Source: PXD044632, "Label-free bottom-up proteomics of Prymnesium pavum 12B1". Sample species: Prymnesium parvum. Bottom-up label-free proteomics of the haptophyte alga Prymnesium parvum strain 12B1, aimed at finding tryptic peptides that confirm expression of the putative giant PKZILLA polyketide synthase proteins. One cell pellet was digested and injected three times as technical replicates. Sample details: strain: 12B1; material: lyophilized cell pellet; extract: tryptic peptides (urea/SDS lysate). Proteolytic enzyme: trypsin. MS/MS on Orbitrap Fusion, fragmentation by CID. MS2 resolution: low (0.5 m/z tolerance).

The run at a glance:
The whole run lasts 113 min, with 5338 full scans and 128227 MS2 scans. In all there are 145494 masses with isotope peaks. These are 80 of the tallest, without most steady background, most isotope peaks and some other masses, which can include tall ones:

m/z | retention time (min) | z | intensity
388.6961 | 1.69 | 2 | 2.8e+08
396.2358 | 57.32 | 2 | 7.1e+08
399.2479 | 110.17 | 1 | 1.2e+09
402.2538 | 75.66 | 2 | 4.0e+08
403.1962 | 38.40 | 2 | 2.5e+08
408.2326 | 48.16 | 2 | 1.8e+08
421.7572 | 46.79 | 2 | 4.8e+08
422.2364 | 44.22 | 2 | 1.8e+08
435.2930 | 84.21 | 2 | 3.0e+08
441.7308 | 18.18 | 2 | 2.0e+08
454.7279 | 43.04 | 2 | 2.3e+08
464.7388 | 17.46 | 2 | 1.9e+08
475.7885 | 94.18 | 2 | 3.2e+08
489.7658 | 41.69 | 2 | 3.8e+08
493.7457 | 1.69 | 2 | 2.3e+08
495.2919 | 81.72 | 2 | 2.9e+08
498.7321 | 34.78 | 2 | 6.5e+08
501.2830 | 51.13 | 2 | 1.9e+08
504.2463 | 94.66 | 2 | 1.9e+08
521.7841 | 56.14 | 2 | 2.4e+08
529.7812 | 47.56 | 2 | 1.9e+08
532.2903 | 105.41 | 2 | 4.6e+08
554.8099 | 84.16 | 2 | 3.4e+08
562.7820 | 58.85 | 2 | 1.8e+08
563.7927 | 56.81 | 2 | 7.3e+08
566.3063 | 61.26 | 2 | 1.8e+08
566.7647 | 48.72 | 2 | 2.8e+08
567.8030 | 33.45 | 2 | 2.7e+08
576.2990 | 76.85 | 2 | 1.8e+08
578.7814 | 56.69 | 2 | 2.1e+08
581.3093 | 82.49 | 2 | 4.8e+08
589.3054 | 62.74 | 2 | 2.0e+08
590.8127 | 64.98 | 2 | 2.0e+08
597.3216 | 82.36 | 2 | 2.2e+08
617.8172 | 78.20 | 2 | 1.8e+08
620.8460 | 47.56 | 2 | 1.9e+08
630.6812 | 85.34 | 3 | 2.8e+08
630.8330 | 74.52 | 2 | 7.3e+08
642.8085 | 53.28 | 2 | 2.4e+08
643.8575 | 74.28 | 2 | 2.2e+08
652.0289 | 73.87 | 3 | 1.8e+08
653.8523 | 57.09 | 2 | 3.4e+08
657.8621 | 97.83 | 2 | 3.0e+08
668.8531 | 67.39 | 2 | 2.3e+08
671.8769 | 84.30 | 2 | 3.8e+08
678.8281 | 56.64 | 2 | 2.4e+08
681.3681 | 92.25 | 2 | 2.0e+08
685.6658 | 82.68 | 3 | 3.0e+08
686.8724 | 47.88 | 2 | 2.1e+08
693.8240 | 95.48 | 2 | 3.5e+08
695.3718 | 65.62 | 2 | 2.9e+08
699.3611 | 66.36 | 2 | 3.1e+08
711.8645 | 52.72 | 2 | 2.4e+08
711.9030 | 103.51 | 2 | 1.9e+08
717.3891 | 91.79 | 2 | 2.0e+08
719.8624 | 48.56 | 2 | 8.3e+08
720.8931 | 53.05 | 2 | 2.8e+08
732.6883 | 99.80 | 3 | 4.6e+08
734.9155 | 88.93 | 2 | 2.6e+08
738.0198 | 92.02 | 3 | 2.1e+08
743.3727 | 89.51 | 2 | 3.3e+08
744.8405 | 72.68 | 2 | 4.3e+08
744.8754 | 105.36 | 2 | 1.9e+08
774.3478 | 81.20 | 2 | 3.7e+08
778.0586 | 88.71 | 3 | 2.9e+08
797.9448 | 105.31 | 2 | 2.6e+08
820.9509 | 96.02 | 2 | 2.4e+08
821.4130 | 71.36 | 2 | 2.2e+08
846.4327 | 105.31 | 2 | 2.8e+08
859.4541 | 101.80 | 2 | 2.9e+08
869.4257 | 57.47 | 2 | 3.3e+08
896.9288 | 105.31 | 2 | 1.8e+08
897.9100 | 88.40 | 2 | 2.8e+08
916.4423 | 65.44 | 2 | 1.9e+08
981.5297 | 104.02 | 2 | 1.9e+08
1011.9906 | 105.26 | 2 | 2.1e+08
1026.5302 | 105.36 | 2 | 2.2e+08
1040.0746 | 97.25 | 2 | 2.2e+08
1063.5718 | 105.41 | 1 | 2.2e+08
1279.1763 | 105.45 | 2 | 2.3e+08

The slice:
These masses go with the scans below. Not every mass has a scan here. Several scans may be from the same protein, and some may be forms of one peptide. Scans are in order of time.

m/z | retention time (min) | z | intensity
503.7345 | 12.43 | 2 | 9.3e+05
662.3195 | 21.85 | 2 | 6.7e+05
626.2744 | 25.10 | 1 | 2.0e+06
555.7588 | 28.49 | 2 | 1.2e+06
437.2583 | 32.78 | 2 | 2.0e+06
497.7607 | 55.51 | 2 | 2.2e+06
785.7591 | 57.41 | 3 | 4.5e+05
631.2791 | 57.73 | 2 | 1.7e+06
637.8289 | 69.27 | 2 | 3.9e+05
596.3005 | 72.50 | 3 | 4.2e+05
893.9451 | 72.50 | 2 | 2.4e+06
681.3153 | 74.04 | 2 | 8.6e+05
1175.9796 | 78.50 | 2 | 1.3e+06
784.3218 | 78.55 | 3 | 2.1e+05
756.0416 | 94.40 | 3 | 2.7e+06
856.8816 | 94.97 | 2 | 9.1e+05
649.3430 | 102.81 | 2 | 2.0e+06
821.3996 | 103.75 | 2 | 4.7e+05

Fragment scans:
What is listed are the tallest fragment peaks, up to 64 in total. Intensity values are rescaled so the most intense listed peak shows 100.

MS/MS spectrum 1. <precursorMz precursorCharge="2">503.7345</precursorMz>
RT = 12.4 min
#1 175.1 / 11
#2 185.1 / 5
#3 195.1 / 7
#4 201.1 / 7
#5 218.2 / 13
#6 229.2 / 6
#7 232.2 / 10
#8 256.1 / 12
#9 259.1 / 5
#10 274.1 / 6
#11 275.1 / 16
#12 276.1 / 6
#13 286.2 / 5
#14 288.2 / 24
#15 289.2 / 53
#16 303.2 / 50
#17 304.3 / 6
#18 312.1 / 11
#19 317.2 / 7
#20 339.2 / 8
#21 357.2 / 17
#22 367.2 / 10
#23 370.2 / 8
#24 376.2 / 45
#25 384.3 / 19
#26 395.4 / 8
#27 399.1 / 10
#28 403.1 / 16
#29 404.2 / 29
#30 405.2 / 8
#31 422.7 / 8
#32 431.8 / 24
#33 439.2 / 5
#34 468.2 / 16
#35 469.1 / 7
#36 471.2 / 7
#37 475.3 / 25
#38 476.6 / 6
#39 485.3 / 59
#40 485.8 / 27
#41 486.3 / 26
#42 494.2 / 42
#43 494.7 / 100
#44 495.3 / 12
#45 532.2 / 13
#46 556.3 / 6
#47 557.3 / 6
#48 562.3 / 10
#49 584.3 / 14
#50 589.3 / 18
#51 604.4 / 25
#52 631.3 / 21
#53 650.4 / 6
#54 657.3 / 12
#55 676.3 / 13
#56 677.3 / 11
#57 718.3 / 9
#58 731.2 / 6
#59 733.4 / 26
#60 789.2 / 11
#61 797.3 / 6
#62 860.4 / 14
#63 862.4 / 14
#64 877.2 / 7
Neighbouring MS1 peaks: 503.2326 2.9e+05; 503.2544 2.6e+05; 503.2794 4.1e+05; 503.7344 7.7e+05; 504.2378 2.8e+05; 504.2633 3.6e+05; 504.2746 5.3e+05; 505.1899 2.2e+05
Interpretation: GSEEEVSAAK
Estimated confidence: confident, 99%
Ions assigned: 218.2 [y2]; 289.2 [y3]; 376.2 [y4]; 475.3 [y5]; 604.4 [y6]; 733.4 [y7]; 367.2 [y7^2]; 862.4 [y8]; 431.8 [y8^2]; 274.1 [b3]; 403.1 [b4]; 532.2 [b5]; 631.3 [b6]; 718.3 [b7]; 789.2 [b8]; 860.4 [b9]; 201.1 [y2-NH3]; 256.1 [b3-H2O]; 494.7 [p-H2O^2]

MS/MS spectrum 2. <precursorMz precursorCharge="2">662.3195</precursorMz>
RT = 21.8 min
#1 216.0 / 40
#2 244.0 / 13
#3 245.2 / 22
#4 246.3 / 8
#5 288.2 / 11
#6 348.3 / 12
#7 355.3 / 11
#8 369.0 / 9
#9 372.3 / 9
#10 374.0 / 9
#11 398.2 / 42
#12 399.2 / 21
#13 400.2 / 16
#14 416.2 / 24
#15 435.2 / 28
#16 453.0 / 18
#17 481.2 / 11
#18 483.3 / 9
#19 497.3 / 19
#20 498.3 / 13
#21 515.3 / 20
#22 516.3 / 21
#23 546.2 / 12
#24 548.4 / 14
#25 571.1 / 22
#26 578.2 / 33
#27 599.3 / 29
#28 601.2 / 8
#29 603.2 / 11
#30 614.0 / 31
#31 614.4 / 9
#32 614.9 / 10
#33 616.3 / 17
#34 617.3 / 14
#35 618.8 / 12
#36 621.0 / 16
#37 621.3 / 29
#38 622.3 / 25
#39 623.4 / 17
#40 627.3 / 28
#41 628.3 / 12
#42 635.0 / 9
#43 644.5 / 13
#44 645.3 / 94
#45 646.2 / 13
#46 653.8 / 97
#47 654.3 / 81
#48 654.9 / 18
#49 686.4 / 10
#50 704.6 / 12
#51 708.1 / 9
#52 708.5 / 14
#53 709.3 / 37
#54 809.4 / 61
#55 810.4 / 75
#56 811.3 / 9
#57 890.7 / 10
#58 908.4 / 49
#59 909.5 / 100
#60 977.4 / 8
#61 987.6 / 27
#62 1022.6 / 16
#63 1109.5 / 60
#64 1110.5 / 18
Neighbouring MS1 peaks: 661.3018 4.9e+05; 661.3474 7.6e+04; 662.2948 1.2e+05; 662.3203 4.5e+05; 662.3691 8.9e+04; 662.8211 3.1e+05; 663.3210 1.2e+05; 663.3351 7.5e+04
Interpretation: SQSIVTSGESGSGK
Estimated confidence: confident, 99%
Ions assigned: 348.3 [y4]; 435.2 [y5]; 621.3 [y7]; 809.4 [y9]; 908.4 [y10]; 618.8 [y13^2]; 216.0 [b2]; 416.2 [b4]; 515.3 [b5]; 616.3 [b6]; 398.2 [b4-H2O]; 497.3 [b5-H2O]; 599.3 [b6-NH3]; 686.4 [b7-NH3]

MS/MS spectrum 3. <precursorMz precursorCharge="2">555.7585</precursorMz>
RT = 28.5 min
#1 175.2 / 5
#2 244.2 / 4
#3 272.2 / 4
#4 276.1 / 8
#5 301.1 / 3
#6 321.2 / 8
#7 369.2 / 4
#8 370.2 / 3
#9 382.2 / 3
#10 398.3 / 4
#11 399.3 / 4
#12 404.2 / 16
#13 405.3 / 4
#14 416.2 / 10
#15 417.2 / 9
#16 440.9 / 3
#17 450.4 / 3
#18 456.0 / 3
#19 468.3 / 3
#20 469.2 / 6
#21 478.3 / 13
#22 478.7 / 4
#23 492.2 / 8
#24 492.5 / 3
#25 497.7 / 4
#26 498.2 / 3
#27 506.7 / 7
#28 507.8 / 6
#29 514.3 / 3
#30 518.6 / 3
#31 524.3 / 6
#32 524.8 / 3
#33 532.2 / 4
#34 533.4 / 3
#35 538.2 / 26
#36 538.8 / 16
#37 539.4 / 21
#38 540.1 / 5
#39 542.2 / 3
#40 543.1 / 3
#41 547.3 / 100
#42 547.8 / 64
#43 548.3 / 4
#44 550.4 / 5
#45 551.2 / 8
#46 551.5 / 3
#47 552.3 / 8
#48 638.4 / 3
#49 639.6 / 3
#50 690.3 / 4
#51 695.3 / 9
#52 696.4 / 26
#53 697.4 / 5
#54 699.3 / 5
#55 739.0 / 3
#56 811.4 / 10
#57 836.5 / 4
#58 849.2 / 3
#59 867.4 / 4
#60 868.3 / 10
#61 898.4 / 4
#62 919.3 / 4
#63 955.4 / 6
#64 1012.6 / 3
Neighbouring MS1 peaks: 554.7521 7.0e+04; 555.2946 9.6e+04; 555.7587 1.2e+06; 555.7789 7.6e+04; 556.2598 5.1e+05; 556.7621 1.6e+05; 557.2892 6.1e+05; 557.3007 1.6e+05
Interpretation: VGSGDGSFGATR
Estimated confidence: confident, 99%
Ions assigned: 175.2 [y1]; 276.1 [y2]; 404.2 [y4]; 638.4 [y6]; 695.3 [y7]; 867.4 [y9]; 244.2 [b3]; 301.1 [b4]; 416.2 [b5]; 542.2 [b7-H2O]; 532.2 [a7]; 405.3 [y4 iso1]

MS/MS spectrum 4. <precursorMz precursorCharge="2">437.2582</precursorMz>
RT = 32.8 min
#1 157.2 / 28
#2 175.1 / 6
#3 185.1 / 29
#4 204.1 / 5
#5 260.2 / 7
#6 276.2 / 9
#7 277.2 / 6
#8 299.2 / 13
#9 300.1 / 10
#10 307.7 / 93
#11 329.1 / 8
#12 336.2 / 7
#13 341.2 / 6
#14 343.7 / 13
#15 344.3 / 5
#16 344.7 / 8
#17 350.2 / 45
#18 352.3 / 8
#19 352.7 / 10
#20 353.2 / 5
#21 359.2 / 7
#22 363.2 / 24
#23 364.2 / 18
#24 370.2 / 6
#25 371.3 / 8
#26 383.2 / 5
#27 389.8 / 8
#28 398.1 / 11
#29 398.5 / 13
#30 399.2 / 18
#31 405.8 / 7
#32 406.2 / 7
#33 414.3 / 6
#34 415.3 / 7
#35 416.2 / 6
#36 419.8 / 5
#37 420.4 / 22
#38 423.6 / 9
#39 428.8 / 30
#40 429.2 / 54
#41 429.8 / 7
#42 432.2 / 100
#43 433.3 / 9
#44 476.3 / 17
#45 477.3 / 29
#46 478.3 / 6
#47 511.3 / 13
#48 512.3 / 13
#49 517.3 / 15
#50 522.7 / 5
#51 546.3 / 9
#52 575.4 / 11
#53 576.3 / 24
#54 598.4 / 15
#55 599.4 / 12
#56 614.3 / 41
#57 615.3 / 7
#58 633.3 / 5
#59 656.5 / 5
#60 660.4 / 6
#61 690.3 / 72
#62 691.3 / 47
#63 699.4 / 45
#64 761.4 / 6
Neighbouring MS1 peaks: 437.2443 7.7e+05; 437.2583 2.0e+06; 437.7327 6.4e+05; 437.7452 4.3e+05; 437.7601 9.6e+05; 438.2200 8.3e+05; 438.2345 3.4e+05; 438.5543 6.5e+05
Interpretation: LGQVISTR
Estimated confidence: confident, 98%
Ions assigned: 175.1 [y1]; 276.2 [y2]; 363.2 [y3]; 476.3 [y4]; 575.4 [y5]; 352.3 [y6^2]; 299.2 [b3]; 511.3 [b5]; 598.4 [b6]; 699.4 [b7]; 157.2 [y1-H2O]; 370.2 [a4]; 429.2 [p-NH3^2]

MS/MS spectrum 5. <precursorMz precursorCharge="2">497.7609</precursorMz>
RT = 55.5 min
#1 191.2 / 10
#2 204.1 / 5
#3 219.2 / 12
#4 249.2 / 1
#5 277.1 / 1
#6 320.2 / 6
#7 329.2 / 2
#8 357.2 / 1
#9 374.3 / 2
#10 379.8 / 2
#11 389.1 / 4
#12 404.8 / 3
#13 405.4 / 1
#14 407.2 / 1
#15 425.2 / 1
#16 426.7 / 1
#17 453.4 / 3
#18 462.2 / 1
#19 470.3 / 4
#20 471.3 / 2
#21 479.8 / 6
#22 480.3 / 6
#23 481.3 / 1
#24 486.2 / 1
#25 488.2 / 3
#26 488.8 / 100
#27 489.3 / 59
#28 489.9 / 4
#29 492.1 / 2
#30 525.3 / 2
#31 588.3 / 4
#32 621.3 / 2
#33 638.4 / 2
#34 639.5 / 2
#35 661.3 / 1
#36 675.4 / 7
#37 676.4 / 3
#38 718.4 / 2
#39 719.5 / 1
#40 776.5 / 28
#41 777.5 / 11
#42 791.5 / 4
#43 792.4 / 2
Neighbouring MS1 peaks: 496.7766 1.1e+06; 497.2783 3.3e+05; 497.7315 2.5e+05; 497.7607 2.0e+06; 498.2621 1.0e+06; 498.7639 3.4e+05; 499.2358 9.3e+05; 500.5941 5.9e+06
Interpretation: AFTSVDGIGK
Estimated confidence: confident, 99%
Ions assigned: 204.1 [y2]; 489.3 [y5]; 588.3 [y6]; 675.4 [y7]; 776.5 [y8]; 219.2 [b2]; 320.2 [b3]; 791.5 [b8]; 389.1 [b4-H2O]; 488.2 [b5-H2O]; 191.2 [a2]; 488.8 [p-H2O^2]; 676.4 [y7 iso1]; 777.5 [y8 iso1]; 792.4 [b8 iso1]

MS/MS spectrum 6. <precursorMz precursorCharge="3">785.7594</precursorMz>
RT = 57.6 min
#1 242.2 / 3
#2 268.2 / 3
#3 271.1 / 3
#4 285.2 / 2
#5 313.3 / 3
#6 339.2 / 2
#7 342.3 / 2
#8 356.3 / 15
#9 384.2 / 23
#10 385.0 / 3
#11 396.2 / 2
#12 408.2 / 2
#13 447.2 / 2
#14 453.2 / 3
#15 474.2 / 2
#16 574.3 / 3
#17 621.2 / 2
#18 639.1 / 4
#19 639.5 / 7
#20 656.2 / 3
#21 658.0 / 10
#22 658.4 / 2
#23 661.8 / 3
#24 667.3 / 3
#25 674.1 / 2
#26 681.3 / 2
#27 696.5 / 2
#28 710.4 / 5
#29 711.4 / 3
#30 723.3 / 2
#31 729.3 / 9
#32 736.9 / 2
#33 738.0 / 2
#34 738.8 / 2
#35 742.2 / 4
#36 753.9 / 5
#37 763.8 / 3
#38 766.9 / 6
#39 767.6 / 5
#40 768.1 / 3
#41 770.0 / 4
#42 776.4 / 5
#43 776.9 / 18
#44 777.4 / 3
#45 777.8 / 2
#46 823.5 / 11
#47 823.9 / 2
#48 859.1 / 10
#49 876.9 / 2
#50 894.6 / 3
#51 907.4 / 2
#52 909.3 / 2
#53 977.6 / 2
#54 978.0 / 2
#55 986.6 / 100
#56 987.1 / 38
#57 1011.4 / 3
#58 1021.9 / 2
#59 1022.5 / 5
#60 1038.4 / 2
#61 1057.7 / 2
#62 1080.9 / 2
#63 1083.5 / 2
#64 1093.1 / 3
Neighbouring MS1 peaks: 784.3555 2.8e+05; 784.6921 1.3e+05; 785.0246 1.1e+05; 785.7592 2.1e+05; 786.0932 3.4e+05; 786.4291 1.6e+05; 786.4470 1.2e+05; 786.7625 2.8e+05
Interpretation: GIAAAPSAAPSQPRPPTAGPVTNVK
Estimated confidence: probable, 90%
Ions assigned: 667.3 [y13^2]; 823.5 [y16^2]; 859.1 [y17^2]; 986.6 [y20^2]; 1057.7 [y22^2]; 1093.1 [y23^2]; 729.3 [y23^3]; 242.2 [b3]; 313.3 [b4]; 384.2 [b5]; 710.4 [b9]; 1022.5 [b12]; 776.9 [b17-H2O^2]; 711.4 [b9 iso1]

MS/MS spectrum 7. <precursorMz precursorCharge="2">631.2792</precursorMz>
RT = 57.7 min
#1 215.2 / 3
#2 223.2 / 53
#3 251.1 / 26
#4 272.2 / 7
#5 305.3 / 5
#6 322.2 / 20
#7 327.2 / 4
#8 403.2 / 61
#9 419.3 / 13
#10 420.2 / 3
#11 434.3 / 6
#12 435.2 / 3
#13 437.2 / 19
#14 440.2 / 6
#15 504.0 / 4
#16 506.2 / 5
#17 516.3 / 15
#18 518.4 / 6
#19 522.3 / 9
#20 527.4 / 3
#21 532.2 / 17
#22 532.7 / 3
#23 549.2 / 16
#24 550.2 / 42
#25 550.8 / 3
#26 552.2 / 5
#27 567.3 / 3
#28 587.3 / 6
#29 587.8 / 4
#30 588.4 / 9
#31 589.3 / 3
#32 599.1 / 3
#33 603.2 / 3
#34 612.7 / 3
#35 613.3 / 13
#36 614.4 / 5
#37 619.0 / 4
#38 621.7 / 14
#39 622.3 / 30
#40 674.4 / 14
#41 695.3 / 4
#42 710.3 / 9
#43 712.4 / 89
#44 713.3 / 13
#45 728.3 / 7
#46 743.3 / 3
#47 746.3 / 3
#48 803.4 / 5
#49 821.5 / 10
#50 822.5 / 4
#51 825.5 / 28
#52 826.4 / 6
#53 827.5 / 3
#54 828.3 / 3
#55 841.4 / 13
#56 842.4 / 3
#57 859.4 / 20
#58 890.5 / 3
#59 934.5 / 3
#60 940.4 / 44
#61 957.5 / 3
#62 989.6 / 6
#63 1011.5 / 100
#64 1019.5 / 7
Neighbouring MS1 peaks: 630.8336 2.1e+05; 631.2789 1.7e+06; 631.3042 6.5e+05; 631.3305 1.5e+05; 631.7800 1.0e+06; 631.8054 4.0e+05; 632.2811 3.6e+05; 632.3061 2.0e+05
Interpretation: SYADIYDESAK
Estimated confidence: confident, 99%
Ions assigned: 305.3 [y3]; 434.3 [y4]; 549.2 [y5]; 712.4 [y6]; 825.5 [y7]; 940.4 [y8]; 1011.5 [y9]; 587.8 [y10^2]; 251.1 [b2]; 322.2 [b3]; 437.2 [b4]; 550.2 [b5]; 828.3 [b7]; 957.5 [b8]; 419.3 [b4-H2O]; 223.2 [a2]; 522.3 [a5]; 532.2 [b5-H2O or y5-NH3]; 622.3 [p-H2O^2]; 826.4 [y7 iso1]

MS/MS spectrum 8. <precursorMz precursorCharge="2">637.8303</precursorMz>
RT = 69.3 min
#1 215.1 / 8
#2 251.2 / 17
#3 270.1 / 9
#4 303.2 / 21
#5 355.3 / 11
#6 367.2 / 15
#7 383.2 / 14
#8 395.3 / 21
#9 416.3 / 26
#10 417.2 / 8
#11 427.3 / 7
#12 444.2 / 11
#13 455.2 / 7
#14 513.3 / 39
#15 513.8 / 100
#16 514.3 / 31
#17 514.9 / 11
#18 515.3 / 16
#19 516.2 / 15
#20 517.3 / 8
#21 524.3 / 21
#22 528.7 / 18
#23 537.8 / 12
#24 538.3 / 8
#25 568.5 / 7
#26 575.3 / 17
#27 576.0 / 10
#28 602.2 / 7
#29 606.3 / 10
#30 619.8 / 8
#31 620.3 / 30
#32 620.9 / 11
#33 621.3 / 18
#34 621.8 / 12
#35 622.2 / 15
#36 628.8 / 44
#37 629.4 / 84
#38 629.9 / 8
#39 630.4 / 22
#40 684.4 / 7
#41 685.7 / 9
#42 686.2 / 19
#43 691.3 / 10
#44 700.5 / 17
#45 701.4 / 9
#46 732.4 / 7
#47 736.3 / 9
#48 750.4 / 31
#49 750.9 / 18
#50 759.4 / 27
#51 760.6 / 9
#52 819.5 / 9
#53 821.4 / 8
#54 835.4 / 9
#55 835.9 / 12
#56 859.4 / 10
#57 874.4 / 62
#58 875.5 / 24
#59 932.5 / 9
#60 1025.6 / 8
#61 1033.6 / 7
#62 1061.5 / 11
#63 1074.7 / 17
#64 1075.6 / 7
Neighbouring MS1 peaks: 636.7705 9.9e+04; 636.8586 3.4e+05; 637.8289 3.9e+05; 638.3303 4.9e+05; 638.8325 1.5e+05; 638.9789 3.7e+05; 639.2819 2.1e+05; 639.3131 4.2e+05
Interpretation: LSSIDEDVLQR
Estimated confidence: confident, 99%
Ions assigned: 303.2 [y2]; 416.3 [y3]; 515.3 [y4]; 759.4 [y6]; 874.4 [y7]; 1074.7 [y9]; 537.8 [y9^2]; 859.4 [b8]; 270.1 [b3-H2O]; 383.2 [b4-H2O]; 732.4 [a7]; 628.8 [p-H2O^2]; 417.2 [y3 iso1]; 760.6 [y6 iso1]; 875.5 [y7 iso1]; 1075.6 [y9 iso1]

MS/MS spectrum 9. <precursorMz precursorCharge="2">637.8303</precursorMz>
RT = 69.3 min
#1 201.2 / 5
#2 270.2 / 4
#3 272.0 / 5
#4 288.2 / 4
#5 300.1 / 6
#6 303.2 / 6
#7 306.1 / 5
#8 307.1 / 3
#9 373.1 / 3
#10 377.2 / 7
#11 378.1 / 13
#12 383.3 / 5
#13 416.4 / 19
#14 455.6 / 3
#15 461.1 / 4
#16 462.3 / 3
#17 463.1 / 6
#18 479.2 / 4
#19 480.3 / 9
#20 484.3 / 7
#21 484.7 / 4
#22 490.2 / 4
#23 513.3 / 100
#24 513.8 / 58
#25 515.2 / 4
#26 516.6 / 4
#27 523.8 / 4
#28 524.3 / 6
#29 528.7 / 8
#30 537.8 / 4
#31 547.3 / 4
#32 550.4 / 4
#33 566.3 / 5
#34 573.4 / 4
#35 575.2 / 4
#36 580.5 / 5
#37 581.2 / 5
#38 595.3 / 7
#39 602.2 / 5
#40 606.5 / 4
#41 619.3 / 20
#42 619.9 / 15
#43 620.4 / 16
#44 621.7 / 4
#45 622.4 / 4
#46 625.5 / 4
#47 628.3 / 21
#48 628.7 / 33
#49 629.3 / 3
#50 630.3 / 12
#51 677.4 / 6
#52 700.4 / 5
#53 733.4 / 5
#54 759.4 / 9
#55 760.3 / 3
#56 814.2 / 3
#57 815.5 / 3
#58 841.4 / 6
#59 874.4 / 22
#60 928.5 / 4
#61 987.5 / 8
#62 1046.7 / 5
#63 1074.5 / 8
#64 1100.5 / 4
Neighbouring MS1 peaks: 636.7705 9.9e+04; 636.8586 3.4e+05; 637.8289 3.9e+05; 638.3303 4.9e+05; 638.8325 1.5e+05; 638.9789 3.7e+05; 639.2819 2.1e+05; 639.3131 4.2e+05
The same precursor as scan 8 and at about the same time. Shared peaks include scan 8's y2, y3, y4, y6, y7, y9 and y9^2.
Interpretation: LSSIDEDVLQR
Estimated confidence: confident, 99%
Ions assigned: 303.2 [y2]; 416.4 [y3]; 515.2 [y4]; 630.3 [y5]; 759.4 [y6]; 874.4 [y7]; 987.5 [y8]; 1074.5 [y9]; 537.8 [y9^2]; 201.2 [b2]; 288.2 [b3]; 1100.5 [b10]; 528.7 [y9-H2O^2]; 270.2 [b3-H2O]; 383.3 [b4-H2O]; 841.4 [b8-H2O]; 373.1 [a4]; 628.7 [p-H2O^2]

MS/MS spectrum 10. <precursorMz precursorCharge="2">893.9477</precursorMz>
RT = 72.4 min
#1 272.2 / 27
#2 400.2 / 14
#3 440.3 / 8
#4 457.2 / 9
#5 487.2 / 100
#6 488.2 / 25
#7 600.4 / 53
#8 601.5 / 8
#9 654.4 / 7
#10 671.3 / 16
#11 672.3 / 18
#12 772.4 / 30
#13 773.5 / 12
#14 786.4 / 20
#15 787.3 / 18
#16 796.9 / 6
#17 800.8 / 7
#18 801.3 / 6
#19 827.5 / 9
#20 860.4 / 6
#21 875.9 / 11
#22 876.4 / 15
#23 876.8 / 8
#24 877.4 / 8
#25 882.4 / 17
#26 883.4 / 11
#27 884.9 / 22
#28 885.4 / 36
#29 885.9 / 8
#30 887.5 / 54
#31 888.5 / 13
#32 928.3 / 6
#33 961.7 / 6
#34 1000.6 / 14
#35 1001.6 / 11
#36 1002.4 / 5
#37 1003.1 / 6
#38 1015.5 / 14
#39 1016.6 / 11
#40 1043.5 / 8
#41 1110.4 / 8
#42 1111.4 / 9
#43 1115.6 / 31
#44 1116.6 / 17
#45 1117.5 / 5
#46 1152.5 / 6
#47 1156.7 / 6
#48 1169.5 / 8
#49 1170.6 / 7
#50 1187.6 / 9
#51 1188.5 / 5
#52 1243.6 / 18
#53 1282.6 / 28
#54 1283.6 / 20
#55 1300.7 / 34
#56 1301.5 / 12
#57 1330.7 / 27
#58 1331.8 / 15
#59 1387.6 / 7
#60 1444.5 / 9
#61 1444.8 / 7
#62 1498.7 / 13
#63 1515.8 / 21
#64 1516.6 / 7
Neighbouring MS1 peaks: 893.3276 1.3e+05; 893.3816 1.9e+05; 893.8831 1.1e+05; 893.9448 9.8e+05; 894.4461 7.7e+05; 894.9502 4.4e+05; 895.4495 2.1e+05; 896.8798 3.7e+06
Interpretation: ATGLNSQDIDTAISQPR
Estimated confidence: confident, 99%
Ions assigned: 272.2 [y2]; 400.2 [y3]; 487.2 [y4]; 600.4 [y5]; 671.3 [y6]; 772.4 [y7]; 887.5 [y8]; 1000.6 [y9]; 1115.6 [y10]; 1243.6 [y11]; 1330.7 [y12]; 1444.8 [y13]; 457.2 [b5]; 672.3 [b7]; 1015.5 [b10]; 1187.6 [b12]; 1300.7 [b13]; 1387.6 [b14]; 1515.8 [b15]; 440.3 [b5-NH3]; 882.4 [b9-H2O]; 1169.5 [b12-H2O]; 1282.6 [b13-H2O]; 1498.7 [b15-NH3]; 885.4 [p-H2O^2]; 488.2 [y4 iso1]; 601.5 [y5 iso1]; 773.5 [y7 iso1]; 888.5 [y8 iso1]; 1001.6 [y9 iso1]; 1016.6 [b10 iso1]; 1188.5 [b12 iso1]; 1283.6 [b13-H2O iso1]; 1301.5 [b13 iso1]; 1331.8 [y12 iso1]; 1516.6 [b15 iso1]

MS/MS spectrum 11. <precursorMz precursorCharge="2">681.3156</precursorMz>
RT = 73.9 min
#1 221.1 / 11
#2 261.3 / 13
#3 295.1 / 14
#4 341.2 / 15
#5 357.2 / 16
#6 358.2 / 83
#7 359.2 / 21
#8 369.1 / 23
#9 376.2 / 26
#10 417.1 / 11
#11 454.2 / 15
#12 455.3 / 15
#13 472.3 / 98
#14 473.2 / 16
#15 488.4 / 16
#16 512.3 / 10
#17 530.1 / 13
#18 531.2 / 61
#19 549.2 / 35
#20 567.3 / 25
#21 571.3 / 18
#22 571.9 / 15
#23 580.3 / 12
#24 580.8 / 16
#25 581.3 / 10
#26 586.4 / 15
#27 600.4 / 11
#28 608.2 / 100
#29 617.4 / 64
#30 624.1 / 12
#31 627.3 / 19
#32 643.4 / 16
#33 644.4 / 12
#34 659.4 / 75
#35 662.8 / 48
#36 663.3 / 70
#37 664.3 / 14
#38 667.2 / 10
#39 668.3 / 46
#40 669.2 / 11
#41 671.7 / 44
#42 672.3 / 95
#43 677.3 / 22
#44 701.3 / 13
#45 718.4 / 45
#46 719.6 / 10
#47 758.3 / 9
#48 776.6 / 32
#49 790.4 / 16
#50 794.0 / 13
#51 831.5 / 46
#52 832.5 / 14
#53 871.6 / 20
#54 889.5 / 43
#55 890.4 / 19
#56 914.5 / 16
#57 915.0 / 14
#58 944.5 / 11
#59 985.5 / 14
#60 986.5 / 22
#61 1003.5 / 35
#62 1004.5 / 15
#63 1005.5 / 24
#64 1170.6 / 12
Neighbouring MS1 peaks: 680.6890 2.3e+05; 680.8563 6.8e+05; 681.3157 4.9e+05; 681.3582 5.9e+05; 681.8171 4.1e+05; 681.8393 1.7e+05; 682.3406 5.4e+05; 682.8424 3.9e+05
Interpretation: DLQDNVPGFGGDK
Estimated confidence: confident, 99%
Ions assigned: 376.2 [y4]; 580.3 [y6]; 677.3 [y7]; 776.6 [y8]; 1005.5 [y10]; 567.3 [y11^2]; 624.1 [y12^2]; 357.2 [b3]; 472.3 [b4]; 586.4 [b5]; 986.5 [b9]; 358.2 [y4-H2O]; 454.2 [b4-H2O]; 668.3 [b6-NH3]; 672.3 [p-H2O^2]; 473.2 [b4 iso1]; 669.2 [b6-NH3 iso1]

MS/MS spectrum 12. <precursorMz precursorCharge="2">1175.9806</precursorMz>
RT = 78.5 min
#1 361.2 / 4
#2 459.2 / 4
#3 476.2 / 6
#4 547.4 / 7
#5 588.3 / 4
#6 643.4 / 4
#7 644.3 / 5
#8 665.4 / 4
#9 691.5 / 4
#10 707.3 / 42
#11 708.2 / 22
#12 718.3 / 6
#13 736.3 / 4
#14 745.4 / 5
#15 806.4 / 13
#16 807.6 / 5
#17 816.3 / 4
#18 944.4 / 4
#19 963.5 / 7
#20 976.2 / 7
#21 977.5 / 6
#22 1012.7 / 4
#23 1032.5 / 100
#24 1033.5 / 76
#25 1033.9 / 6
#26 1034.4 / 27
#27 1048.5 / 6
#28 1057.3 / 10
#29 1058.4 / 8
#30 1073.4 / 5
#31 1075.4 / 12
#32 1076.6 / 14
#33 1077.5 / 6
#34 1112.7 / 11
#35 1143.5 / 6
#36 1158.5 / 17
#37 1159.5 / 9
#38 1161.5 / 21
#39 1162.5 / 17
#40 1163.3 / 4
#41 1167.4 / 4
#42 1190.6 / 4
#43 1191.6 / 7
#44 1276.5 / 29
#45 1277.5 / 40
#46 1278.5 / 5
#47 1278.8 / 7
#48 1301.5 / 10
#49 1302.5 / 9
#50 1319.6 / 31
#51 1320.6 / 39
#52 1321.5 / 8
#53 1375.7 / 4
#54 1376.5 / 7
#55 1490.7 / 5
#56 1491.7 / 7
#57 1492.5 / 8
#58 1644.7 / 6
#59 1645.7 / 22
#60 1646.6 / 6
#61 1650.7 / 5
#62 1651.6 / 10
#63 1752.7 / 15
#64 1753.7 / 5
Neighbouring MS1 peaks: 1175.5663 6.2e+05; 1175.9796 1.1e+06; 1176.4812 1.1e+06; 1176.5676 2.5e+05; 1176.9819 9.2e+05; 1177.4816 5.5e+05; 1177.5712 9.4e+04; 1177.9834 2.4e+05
Interpretation: ELIDETC[+57.0215]DVDEPEVC[+57.0215]ADEGR
Estimated confidence: confident, 99%
Ions assigned: 361.2 [y3]; 476.2 [y4]; 547.4 [y5]; 707.3 [y6]; 806.4 [y7]; 1032.5 [y9]; 1161.5 [y10]; 1276.5 [y11]; 1375.7 [y12]; 1490.7 [y13]; 1650.7 [y14]; 1075.4 [b9]; 1190.6 [b10]; 1319.6 [b11]; 1644.7 [b14]; 459.2 [y4-NH3]; 1143.5 [y10-H2O]; 1301.5 [b11-H2O]; 708.2 [y6 iso1]; 807.6 [y7 iso1]; 1033.5 [y9 iso1]; 1162.5 [y10 iso1]; 1302.5 [b11-H2O iso1]

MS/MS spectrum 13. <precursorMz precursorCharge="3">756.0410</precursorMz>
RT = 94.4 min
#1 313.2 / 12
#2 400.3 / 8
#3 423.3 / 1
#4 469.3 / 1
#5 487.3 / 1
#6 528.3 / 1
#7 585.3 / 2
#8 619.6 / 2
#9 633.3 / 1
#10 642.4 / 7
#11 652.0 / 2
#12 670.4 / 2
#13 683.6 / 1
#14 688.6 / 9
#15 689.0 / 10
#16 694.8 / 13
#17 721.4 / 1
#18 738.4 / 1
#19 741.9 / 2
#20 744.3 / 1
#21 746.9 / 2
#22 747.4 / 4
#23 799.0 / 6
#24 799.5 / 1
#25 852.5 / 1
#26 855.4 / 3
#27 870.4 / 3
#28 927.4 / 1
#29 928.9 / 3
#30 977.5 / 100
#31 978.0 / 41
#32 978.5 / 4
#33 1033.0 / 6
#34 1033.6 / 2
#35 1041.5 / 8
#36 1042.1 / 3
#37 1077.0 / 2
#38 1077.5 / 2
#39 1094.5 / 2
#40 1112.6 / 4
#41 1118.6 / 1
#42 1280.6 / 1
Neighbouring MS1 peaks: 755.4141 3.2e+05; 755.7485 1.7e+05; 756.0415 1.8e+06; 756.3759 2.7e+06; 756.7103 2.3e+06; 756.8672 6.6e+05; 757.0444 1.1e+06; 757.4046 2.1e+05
Interpretation: LAQPFINELTEADKGTDFEK
Estimated confidence: probable, 90%
Ions assigned: 799.0 [y14^2]; 855.4 [y15^2]; 928.9 [y16^2]; 977.5 [y17^2]; 652.0 [y17^3]; 1041.5 [y18^2]; 694.8 [y18^3]; 1077.0 [y19^2]; 313.2 [b3]; 688.6 [y18-H2O^3]; 642.4 [a6]

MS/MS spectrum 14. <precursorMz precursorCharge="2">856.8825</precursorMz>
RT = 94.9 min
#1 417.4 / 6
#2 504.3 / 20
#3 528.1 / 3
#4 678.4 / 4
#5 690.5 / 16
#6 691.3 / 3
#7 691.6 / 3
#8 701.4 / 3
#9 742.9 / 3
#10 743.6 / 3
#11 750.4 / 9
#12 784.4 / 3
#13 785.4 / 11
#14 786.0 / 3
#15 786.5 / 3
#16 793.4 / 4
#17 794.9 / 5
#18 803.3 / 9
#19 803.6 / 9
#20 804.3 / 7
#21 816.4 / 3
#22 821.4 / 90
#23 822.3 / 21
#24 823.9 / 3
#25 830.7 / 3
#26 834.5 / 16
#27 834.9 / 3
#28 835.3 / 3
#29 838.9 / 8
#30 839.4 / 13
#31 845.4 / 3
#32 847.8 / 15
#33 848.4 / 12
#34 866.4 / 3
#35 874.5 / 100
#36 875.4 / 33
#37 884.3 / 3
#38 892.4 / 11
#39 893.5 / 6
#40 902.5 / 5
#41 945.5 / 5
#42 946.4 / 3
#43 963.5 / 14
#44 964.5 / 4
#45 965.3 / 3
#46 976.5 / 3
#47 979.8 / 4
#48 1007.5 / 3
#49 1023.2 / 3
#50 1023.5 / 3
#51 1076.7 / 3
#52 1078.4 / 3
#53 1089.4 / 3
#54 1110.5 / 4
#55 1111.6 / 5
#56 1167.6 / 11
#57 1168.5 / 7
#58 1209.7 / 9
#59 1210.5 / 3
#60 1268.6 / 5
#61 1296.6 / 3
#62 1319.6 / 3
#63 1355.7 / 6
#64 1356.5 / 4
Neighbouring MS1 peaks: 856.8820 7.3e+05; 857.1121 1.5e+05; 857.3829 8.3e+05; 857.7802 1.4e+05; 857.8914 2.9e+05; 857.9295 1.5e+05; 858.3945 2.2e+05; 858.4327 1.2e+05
Interpretation: no confident match

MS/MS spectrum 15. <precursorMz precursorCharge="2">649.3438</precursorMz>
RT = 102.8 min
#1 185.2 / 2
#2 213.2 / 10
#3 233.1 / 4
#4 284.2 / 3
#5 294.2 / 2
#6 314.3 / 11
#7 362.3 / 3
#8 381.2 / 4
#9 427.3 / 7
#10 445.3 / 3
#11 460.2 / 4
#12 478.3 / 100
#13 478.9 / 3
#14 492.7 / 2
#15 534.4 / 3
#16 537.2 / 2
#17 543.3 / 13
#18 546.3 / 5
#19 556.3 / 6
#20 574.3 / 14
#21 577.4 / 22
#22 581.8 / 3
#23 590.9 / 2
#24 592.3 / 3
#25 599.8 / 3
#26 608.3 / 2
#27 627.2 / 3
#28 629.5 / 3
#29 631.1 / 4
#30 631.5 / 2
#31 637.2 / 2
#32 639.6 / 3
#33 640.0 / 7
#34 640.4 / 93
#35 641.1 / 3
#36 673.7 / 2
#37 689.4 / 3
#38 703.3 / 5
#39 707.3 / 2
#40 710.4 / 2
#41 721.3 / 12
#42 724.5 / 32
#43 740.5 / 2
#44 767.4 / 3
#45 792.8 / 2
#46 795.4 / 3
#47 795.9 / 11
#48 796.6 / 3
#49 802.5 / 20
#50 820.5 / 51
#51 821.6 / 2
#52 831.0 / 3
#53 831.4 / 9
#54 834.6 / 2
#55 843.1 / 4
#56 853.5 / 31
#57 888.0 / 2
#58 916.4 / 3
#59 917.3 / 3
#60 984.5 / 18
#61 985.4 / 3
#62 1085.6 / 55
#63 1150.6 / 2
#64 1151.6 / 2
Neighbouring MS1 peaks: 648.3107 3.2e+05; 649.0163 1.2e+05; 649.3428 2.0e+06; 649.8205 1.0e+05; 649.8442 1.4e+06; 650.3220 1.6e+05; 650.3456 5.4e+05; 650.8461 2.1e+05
Interpretation: VLTMEFVPSFK
Estimated confidence: confident, 99%
Ions assigned: 294.2 [y2]; 381.2 [y3]; 478.3 [y4]; 577.4 [y5]; 724.5 [y6]; 853.5 [y7]; 984.5 [y8]; 1085.6 [y9]; 543.3 [y9^2]; 599.8 [y10^2]; 213.2 [b2]; 314.3 [b3]; 445.3 [b4]; 574.3 [b5]; 721.3 [b6]; 820.5 [b7]; 1151.6 [b10]; 460.2 [y4-H2O]; 707.3 [y6-NH3]; 556.3 [b5-H2O]; 802.5 [b7-H2O]; 185.2 [a2]; 546.3 [a5]; 640.4 [p-H2O^2]; 821.6 [b7 iso1]; 985.4 [y8 iso1]

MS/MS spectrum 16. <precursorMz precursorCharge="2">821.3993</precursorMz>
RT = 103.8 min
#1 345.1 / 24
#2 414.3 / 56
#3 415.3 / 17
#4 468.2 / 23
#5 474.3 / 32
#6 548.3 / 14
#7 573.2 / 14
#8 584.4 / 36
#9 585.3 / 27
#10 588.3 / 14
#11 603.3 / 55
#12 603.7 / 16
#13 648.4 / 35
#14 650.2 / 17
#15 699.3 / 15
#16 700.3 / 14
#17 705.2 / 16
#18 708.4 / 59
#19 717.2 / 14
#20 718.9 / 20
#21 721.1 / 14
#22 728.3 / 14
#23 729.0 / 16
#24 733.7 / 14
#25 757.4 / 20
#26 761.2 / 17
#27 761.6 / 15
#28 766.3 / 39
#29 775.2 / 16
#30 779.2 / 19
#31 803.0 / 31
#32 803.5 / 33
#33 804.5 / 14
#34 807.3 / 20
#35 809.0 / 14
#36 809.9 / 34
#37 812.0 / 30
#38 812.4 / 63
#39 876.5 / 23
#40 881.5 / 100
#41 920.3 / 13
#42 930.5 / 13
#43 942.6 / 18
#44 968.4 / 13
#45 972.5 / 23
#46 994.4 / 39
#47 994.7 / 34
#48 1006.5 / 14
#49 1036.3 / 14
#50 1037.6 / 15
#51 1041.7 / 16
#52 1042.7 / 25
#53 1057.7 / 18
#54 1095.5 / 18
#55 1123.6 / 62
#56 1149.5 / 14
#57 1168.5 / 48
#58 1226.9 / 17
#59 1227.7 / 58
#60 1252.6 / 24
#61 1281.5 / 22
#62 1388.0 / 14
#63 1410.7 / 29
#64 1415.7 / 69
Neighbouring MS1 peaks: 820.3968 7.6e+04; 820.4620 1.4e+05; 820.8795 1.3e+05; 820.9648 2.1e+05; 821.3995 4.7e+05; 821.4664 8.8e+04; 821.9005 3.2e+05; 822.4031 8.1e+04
Interpretation: LLYEEIDYELEGR
Estimated confidence: confident, 99%
Ions assigned: 474.3 [y4]; 603.3 [y5]; 766.3 [y6]; 881.5 [y7]; 994.4 [y8]; 1123.6 [y9]; 1252.6 [y10]; 1415.7 [y11]; 708.4 [y11^2]; 648.4 [b5]; 876.5 [b7]; 1168.5 [b9]; 1410.7 [b11]; 812.4 [p-H2O^2]

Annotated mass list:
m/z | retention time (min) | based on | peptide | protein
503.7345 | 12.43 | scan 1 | GSEEEVSAAK | ABC1 atypical kinase-like domain-containing protein (A0AB34JZP6)
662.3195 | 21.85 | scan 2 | SQSIVTSGESGSGK | Myosin motor domain-containing protein (A0AB34J8H1)
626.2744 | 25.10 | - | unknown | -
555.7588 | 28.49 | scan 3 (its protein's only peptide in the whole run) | VGSGDGSFGATR | Phospholipase B-like (A0AB34JFR3) (rests on one peptide)
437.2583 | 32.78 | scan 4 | LGQVISTR | ABC1 atypical kinase-like domain-containing protein (A0AB34JZP6)
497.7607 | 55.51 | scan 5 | AFTSVDGIGK | ABC1 atypical kinase-like domain-containing protein (A0AB34JZP6)
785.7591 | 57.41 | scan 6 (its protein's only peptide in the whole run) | GIAAAPSAAPSQPRPPTAGPVTNVK | SAP domain-containing protein (A0AB34JI94) (rests on one peptide)
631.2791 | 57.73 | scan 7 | SYADIYDESAK | ABC1 atypical kinase-like domain-containing protein (A0AB34JZP6)
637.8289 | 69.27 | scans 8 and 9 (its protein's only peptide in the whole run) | LSSIDEDVLQR | CRAL-TRIO domain-containing protein (A0AB34JXN5) (rests on one peptide)
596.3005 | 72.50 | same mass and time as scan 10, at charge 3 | ATGLNSQDIDTAISQPR | ABC1 atypical kinase-like domain-containing protein (A0AB34JZP6)
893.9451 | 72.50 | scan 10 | ATGLNSQDIDTAISQPR | ABC1 atypical kinase-like domain-containing protein (A0AB34JZP6)
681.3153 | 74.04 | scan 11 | DLQDNVPGFGGDK | ABC1 atypical kinase-like domain-containing protein (A0AB34JZP6)
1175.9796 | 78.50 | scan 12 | ELIDETC[+57.0215]DVDEPEVC[+57.0215]ADEGR | ABC1 atypical kinase-like domain-containing protein (A0AB34JZP6)
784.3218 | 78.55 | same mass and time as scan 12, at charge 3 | ELIDETC[+57.0215]DVDEPEVC[+57.0215]ADEGR | ABC1 atypical kinase-like domain-containing protein (A0AB34JZP6)
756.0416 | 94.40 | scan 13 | LAQPFINELTEADKGTDFEK | ABC1 atypical kinase-like domain-containing protein (A0AB34JZP6)
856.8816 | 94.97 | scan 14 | unknown | -
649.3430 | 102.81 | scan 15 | VLTMEFVPSFK | ABC1 atypical kinase-like domain-containing protein (A0AB34JZP6)
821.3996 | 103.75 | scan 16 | LLYEEIDYELEGR | ABC1 atypical kinase-like domain-containing protein (A0AB34JZP6)

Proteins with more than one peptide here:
- Scans 1, 4, 5, 7, 10, 11, 12, 13, 15 and 16: 10 peptides of ABC1 atypical kinase-like domain-containing protein (AB1Y20_015845, A0AB34JZP6). These scans cover residues 106-125, 195-204, 225-232, 246-258, 342-365, 396-406, 574-583, 594-613 and 621-637 of its 740 residues.